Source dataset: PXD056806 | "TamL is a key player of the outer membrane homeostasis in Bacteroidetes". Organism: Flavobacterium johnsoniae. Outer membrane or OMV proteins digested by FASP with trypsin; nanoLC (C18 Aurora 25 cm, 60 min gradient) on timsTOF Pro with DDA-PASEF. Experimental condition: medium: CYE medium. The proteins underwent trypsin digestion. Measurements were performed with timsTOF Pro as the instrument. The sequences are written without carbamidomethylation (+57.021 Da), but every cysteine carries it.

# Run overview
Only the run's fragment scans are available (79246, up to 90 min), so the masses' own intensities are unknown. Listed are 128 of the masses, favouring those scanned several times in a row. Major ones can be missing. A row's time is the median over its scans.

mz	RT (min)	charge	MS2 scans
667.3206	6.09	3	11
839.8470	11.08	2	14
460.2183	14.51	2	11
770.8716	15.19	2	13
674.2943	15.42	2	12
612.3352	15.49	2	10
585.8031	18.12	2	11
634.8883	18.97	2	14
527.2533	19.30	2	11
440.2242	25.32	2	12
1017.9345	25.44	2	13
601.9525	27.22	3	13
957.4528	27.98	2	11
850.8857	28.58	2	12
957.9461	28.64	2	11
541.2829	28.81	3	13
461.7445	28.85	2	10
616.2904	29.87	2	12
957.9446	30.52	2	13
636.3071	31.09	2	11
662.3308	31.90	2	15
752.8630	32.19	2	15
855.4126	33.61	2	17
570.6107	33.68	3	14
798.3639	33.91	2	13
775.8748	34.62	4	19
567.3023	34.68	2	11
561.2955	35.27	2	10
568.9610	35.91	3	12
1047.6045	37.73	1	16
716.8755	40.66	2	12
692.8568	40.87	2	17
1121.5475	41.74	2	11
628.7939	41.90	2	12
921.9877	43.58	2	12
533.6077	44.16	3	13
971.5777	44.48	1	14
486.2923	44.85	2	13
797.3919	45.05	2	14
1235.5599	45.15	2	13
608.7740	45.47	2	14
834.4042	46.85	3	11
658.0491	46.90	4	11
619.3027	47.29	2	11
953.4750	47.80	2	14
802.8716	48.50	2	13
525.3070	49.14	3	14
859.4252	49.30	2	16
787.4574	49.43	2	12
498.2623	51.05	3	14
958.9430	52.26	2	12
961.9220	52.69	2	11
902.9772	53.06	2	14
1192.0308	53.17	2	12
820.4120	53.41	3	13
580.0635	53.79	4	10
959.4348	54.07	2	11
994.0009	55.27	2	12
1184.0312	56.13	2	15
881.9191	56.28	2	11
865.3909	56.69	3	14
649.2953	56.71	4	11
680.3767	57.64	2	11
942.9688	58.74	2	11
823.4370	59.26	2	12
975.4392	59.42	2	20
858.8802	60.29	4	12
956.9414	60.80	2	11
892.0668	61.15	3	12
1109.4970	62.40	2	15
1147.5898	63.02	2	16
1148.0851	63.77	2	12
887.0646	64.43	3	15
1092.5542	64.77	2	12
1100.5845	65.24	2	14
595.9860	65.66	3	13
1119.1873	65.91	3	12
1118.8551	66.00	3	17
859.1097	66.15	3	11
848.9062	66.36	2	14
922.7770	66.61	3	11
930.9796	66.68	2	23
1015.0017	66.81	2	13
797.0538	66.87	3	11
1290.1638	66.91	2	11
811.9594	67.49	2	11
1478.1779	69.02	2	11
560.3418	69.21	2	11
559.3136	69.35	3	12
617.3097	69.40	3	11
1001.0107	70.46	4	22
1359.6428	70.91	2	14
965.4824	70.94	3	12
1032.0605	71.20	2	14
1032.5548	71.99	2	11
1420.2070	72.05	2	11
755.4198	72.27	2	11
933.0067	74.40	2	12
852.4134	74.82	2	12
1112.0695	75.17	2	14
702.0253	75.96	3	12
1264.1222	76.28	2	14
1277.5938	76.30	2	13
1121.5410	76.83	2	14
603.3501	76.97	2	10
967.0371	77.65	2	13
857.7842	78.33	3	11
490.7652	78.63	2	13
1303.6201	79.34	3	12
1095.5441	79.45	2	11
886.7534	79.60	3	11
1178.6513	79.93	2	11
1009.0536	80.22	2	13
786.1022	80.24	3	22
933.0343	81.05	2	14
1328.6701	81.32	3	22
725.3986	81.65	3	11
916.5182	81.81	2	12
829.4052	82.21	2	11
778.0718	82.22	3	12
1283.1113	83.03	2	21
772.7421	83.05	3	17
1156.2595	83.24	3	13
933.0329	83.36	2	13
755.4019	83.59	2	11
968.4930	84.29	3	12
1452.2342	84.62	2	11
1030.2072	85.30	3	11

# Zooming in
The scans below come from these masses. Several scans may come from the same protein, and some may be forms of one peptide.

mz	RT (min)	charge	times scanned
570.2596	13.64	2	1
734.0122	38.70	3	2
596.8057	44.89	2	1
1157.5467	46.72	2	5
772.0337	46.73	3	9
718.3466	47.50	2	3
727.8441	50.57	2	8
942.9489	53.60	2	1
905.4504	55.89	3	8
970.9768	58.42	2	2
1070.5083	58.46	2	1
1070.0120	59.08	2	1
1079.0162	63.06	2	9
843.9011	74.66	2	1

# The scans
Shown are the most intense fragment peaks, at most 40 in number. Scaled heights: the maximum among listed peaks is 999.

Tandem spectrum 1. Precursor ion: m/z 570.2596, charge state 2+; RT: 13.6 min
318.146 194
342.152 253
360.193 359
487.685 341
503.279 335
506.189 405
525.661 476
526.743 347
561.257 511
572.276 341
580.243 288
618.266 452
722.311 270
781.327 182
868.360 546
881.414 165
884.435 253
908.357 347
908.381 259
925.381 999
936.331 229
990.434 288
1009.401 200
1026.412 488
Ranked matches: {"LTGSYYHNAN": "99%"}
Ion assignments: 318.146 is y3, 561.257 is precursor-H2O^2, 618.266 is y5, 781.327 is y6, 868.360 is y7, 908.357 is y8-NH3, 925.381 is y8, 990.434 is b9-NH3, 1009.401 is y9-NH3

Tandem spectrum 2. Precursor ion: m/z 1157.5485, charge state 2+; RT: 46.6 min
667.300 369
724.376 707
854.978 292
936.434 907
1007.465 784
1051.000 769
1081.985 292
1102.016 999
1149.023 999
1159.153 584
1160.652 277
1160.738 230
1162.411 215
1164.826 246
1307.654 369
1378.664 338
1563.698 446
Ranked matches: {"LTGSYYHNANLGNANIYSAN(deam)R": "25%", "anything else": "75%"}
Ion assignments: 667.300 is b6-H2O, 724.376 is y6, 936.434 is b8, 1007.465 is b9, 1149.023 is precursor-NH3^2, 1307.654 is y12, 1378.664 is y13

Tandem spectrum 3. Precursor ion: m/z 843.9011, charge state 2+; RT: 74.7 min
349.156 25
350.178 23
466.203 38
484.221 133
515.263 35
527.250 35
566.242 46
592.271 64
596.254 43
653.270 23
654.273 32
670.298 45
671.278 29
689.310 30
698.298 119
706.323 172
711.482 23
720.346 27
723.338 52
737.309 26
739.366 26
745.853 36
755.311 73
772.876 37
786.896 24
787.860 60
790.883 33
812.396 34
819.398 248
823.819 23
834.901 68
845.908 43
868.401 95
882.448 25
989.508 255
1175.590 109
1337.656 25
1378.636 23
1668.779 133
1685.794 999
Ranked matches: {"SGFGYWGILNNN(-nh3)AYK": "35%", "SGFGYWGILNN(-nh3)NAYK": "35%", "SGFGYWGILN(-nh3)NNAYK": "5%", "anything else": "25%"}
The peaks do not settle the modification site.
Ion assignments for the leading candidate: 349.156 is b4, 592.271 is y5, 670.298 is a6, 698.298 is b6, 706.323 is y6, 737.309 is b7-H2O, 755.311 is b7, 819.398 is y7, 834.901 is precursor-H2O^2, 868.401 is b8, 989.508 is y9, 1175.590 is y10, 1378.636 is y12-NH3

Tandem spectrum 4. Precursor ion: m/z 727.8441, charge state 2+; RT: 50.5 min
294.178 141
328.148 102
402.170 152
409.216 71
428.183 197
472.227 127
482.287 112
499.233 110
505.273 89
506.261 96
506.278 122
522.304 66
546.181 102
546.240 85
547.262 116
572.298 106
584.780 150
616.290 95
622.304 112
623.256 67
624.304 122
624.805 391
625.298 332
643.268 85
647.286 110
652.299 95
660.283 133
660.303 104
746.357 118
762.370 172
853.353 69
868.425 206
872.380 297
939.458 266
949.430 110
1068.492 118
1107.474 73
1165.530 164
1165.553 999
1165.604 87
Ranked matches: {"TSTPEATFNPN(deam)FK": "95%"}
Ion assignments: 294.178 is y2, 328.148 is int TPE, 409.216 is y3, 506.261 is y4, 624.805 is y11-H2O^2, 625.298 is y11-NH3^2, 660.303 is int PEATFN, 868.425 is y7, 939.458 is y8, 949.430 is b9, 1068.492 is y9, 1165.553 is y10

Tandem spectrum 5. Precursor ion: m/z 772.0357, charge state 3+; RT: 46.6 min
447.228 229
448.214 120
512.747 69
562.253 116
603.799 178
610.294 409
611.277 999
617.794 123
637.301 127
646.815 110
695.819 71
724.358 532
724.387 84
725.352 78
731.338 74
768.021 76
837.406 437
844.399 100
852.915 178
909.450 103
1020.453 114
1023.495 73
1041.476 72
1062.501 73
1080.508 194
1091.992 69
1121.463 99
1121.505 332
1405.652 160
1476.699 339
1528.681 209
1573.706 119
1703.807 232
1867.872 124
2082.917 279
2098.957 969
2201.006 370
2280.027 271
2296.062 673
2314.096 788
Ranked matches: {"LTGSYYHNANLGNANIYSAN(deam)R": "70%", "anything else": "30%"}
Ion assignments: 448.214 is y4, 611.277 is y5, 617.794 is b11^2, 637.301 is b12-H2O^2, 724.358 is y6, 909.450 is y8, 1023.495 is y9, 1041.476 is y19-H2O^2, 1062.501 is y10-H2O, 1080.508 is y10, 1091.992 is y20-H2O^2, 1121.505 is b10, 1405.652 is b13, 1476.699 is b14, 1573.706 is b15-NH3, 1703.807 is b16, 2082.917 is y19-NH3, 2201.006 is y20, 2314.096 is precursor

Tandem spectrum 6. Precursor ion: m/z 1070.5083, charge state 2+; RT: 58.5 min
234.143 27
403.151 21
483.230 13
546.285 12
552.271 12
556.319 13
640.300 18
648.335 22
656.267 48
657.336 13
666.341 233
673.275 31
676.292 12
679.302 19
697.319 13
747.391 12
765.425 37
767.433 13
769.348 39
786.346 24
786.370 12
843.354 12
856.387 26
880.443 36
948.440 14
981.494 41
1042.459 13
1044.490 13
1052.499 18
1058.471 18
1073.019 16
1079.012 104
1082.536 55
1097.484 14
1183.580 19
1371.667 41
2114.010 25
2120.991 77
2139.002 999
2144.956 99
Ranked matches: {"TDADGN(-nh3)VISTTTTDVPTSFSK": "30%", "anything else": "70%"}
Ion assignments: 234.143 is y2, 403.151 is b4, 552.271 is y5-NH3, 648.335 is y6-H2O, 666.341 is y6, 747.391 is y7-H2O, 765.425 is y7, 769.348 is b8, 880.443 is y8, 981.494 is y9, 1058.471 is b11, 1082.536 is y10, 1183.580 is y11, 1371.667 is y13

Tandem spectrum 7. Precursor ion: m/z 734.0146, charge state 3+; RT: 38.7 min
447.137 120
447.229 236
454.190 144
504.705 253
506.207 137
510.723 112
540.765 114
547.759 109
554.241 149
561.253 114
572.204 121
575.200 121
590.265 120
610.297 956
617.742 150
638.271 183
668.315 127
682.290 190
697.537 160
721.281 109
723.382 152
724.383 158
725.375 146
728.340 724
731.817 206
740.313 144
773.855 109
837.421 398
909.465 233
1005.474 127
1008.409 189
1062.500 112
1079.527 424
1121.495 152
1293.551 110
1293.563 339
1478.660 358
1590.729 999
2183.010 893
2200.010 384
Ranked matches: {"TGSYYHNANLGNANIYSANR": "90%"}
Ion assignments: 447.229 is y4, 504.705 is b9^2, 561.253 is b10^2, 610.297 is y5, 638.271 is b12-NH3^2, 723.382 is y6, 728.340 is precursor-NH3^3, 837.421 is y7, 1005.474 is y9-NH3, 1008.409 is b9, 1062.500 is y10-NH3, 1079.527 is y10, 1121.495 is b10, 1590.729 is b15, 2200.010 is precursor

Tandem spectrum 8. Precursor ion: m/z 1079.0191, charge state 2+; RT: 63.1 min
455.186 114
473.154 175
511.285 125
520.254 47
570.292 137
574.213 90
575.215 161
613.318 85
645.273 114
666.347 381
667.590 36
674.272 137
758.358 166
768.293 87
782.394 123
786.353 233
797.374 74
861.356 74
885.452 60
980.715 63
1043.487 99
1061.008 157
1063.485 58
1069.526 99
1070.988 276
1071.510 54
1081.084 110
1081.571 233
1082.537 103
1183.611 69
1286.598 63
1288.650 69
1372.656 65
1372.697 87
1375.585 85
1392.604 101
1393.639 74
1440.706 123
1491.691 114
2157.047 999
Ranked matches: {"TDADGNVISTTTTDVPTSFSK": "90%"}
Ion assignments: 574.213 is b6, 666.347 is y6, 786.353 is b8, 1082.537 is y10, 1375.585 is b14-NH3, 1392.604 is b14, 1491.691 is b15

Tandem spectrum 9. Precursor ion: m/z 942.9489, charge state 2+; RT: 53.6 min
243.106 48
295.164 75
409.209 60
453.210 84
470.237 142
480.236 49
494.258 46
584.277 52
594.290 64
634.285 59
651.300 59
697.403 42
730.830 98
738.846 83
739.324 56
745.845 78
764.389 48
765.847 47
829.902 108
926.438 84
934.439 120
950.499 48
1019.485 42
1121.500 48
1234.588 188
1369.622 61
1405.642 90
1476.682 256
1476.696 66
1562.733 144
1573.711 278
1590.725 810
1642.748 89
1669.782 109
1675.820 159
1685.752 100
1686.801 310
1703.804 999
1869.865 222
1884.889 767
Ranked matches: {"LTGSYYHNANLGNANIY": "90%"}
Ion assignments: 243.106 is int GNA, 295.164 is y2, 409.209 is y3, 480.236 is y4, 594.290 is y5, 634.285 is y6-NH3, 651.300 is y6, 738.846 is b14^2, 764.389 is y7, 934.439 is precursor-NH3^2, 1121.500 is b10, 1234.588 is b11, 1405.642 is b13, 1476.682 is b14, 1562.733 is a15, 1573.711 is b15-NH3, 1590.725 is b15, 1675.820 is a16, 1686.801 is b16-NH3, 1703.804 is b16, 1884.889 is precursor

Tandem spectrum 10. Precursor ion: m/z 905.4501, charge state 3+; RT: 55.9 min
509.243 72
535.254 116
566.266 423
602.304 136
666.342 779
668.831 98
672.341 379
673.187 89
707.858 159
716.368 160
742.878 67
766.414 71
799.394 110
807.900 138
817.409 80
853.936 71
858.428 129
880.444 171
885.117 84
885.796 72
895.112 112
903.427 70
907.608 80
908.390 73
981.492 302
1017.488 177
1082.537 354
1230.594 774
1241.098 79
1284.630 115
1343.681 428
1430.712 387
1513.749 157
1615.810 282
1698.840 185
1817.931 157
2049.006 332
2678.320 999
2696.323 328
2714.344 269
Compared with scan 8, the neutral mass is about 557.30 Da heavier. Recurring here: scan 8's y6 and y10. Moved by the same mass: scan 8's b8 to 1343.681 (b13 here), b15 to 2049.006 (b20 here).
Ranked matches: {"NTITKTDADGNVISTTTTDVPTSFSK": "90%"}
Ion assignments: 509.243 is b10^2, 566.266 is b11^2, 666.342 is y6, 672.341 is b13^2, 742.878 is y14^2, 807.900 is b16-H2O^2, 858.428 is b17-H2O^2, 880.444 is y8, 981.492 is y9, 1017.488 is b10, 1082.537 is y10, 1230.594 is b12, 1241.098 is b24^2, 1284.630 is y12, 1343.681 is b13, 1430.712 is b14, 1513.749 is b15-H2O, 1615.810 is b16-NH3, 2049.006 is b20, 2714.344 is precursor

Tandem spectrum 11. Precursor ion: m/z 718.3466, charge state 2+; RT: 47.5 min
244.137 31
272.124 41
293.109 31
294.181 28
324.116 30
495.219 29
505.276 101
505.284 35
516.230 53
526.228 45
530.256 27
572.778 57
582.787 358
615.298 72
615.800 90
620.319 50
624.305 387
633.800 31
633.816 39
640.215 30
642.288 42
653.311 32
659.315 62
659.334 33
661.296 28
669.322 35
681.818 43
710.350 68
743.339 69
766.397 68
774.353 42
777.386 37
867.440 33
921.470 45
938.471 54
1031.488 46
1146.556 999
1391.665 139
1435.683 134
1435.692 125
Ranked matches: {"TSTPE(-h2o)ATFNPNFK": "60%", "TST(-h2o)PEATFNPNFK": "25%", "anything else": "15%"}
The peaks do not settle the modification site.
Ion assignments for the leading candidate: 272.124 is b3-H2O, 294.181 is y2, 505.276 is y4, 615.298 is y11-H2O^2, 615.800 is y11-H2O^2+i, 624.305 is y11^2, 642.288 is int PE(-h2o)ATFN, 659.315 is y12-NH3^2, 867.440 is y7, 938.471 is y8, 1031.488 is y9-H2O, 1146.556 is y10, 1435.683 is precursor

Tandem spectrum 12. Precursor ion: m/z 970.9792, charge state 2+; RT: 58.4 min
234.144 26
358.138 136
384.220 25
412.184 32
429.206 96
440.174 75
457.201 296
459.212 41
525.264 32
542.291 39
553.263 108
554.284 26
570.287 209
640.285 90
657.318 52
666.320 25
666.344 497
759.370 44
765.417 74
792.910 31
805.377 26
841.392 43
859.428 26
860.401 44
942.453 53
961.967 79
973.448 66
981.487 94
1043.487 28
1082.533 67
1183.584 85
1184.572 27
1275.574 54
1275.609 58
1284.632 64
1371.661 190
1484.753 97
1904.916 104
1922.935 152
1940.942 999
Compared with scan 8, this peptide measures about 216.08 Da lighter. Recurring here: scan 8's y6 and y10. Moved by the same mass: scan 8's b6 to 358.138 (b4 here), b8 to 570.287 (b6 here), b15 to 1275.609 (b13 here).
Ranked matches: {"ADGNVISTTTTDVPTSFSK": "99%"}
Ion assignments: 234.144 is y2, 358.138 is b4, 384.220 is int GNVI, 429.206 is a5, 440.174 is b5-NH3, 457.201 is b5, 542.291 is a6, 553.263 is b6-NH3, 570.287 is b6, 640.285 is b7-NH3, 657.318 is b7, 666.344 is y6, 765.417 is y7, 942.453 is b10-H2O, 961.967 is precursor-H2O^2, 981.487 is y9, 1043.487 is b11-H2O, 1082.533 is y10, 1183.584 is y11, 1275.609 is b13, 1284.632 is y12, 1371.661 is y13, 1484.753 is y14, 1940.942 is precursor

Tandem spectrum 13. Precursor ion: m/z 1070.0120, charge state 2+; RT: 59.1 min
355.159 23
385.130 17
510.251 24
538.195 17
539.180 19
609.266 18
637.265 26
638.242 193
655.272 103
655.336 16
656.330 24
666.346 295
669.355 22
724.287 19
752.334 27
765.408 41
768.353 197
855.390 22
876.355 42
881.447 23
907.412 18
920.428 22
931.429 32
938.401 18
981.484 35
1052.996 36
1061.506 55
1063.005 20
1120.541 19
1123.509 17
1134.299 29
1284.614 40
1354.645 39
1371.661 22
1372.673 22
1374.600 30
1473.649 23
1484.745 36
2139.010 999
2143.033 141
Ranked matches: {"T(-h2o)DADGNVISTTTTDVPTSFSK": "20%", "TD(-h2o)ADGNVISTTTTDVPTSFSK": "10%", "TDAD(-h2o)GNVISTTTTDVPTSFSK": "10%", "anything else": "60%"}
The peaks do not settle the modification site.
Ion assignments for the leading candidate: 385.130 is b4, 538.195 is b6-H2O, 539.180 is b6-NH3, 637.265 is b7-H2O, 638.242 is b7-NH3, 655.272 is b7, 666.346 is y6, 765.408 is y7, 768.353 is b8, 855.390 is b9, 981.484 is y9, 1061.506 is precursor-NH3^2, 1284.614 is y12, 1354.645 is y13-NH3, 1371.661 is y13, 1372.673 is y13+i, 1374.600 is b14, 1473.649 is b15, 1484.745 is y14, 2139.010 is precursor

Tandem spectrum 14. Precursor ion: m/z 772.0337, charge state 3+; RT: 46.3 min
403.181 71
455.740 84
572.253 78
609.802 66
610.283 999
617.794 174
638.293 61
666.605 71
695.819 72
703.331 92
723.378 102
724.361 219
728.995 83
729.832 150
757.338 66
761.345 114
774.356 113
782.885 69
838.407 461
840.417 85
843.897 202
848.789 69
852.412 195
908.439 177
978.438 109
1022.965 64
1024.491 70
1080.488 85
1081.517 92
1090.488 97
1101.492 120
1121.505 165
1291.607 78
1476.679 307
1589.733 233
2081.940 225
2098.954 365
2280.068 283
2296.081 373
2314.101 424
Ranked matches: {"LTGSYYHNANLGNAN(deam)IYSANR": "45%", "LTGSYYHNANLGNANIYSAN(deam)R": "35%", "anything else": "20%"}
The peaks do not settle the modification site.
Ion assignments for the leading candidate: 610.283 is y5, 617.794 is b11^2, 703.331 is b13^2, 723.378 is y6, 729.832 is b14-H2O^2, 838.407 is y7, 843.897 is b16-H2O^2, 978.438 is y17^2, 1080.488 is y10, 1121.505 is b10, 1291.607 is b12, 1476.679 is b14, 2081.940 is y19-H2O

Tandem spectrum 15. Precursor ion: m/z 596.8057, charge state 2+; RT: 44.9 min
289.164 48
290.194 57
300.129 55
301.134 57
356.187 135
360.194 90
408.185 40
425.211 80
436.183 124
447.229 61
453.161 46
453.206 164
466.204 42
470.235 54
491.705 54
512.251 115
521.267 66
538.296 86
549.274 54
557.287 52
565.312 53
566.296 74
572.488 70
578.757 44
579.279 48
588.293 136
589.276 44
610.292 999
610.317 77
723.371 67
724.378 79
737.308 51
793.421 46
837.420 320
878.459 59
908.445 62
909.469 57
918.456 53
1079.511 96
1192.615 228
Against scan 7, this peptide measures about 1007.43 Da lighter. Shared peaks include scan 7's y4, y5, y6, y7 and y10.
Ranked matches: {"LGNANIYSANR": "99%"}
Ion assignments: 289.164 is y2, 300.129 is int NAN, 356.187 is b4, 360.194 is y3, 436.183 is int YSAN, 447.229 is y4, 453.206 is b5-NH3, 470.235 is b5, 565.312 is b6-H2O, 566.296 is b6-NH3, 588.293 is precursor-NH3^2, 610.292 is y5, 723.371 is y6, 837.420 is y7, 908.445 is y8, 1079.511 is y10

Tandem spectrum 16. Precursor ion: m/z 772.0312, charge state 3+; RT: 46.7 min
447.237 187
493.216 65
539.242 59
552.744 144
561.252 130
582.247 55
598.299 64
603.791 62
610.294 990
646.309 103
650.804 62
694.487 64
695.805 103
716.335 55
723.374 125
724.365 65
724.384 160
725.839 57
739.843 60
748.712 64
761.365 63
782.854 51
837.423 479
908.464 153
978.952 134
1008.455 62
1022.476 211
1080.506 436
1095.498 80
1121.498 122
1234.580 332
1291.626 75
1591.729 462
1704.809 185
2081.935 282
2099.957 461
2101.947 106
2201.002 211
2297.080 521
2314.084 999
Relative to scan 7, this peptide measures about 114.05 Da heavier. Shared peaks include scan 7's y4, y5, y6 and y7. Moved by the same mass: that scan's b15 to 1704.809 (b16 here).
Ranked matches: {"LTGSYYHNANLGN(deam)ANIYSANR": "98%"}
Ion assignments: 447.237 is y4, 552.744 is b10-NH3^2, 561.252 is b10^2, 610.294 is y5, 646.309 is b12^2, 723.374 is y6, 837.423 is y7, 908.464 is y8, 1080.506 is y10, 1121.498 is b10, 1234.580 is b11, 1291.626 is b12, 1591.729 is b15, 1704.809 is b16, 2081.935 is y19-H2O, 2099.957 is y19, 2201.002 is y20, 2314.084 is precursor

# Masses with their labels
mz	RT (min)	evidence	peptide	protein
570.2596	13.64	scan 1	LTGSYYHNAN	Porin (A5FJ03)
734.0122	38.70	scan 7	TGSYYHNANLGNANIYSANR	Porin (A5FJ03)
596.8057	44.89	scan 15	LGNANIYSANR	Porin (A5FJ03)
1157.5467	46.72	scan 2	LTGSYYHNANLGNANIYSAN(deam)R (only a guess)	Porin (A5FJ03), if the peptide is right
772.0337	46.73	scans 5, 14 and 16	LTGSYYHNANLGN(deam)ANIYSANR	Porin (A5FJ03)
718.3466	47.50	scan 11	TSTPE(-h2o)ATFNPNFK (site uncertain)	Porin (A5FJ03)
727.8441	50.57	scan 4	TSTPEATFNPN(deam)FK	Porin (A5FJ03)
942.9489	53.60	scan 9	LTGSYYHNANLGNANIY	Porin (A5FJ03)
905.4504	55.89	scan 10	NTITKTDADGNVISTTTTDVPTSFSK	Porin (A5FJ03)
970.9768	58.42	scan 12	ADGNVISTTTTDVPTSFSK	Porin (A5FJ03)
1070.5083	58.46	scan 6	TDADGN(-nh3)VISTTTTDVPTSFSK (only a guess)	Porin (A5FJ03), if the peptide is right
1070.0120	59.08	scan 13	T(-h2o)DADGNVISTTTTDVPTSFSK (only a guess)	Porin (A5FJ03), if the peptide is right
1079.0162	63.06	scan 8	TDADGNVISTTTTDVPTSFSK	Porin (A5FJ03)
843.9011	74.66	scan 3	SGFGYWGILNNN(-nh3)AYK (only a guess)	Porin (A5FJ03), if the peptide is right

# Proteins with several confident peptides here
- Scans 1, 4, 7, 8, 9, 10, 11, 12, 15 and 16: 9 peptides of Porin (Fjoh_1779, A5FJ03). These scans cover residues 269-289 and 305-343 of its 483 residues. Scans 2, 3, 5, 6, 13 and 14 may belong here too.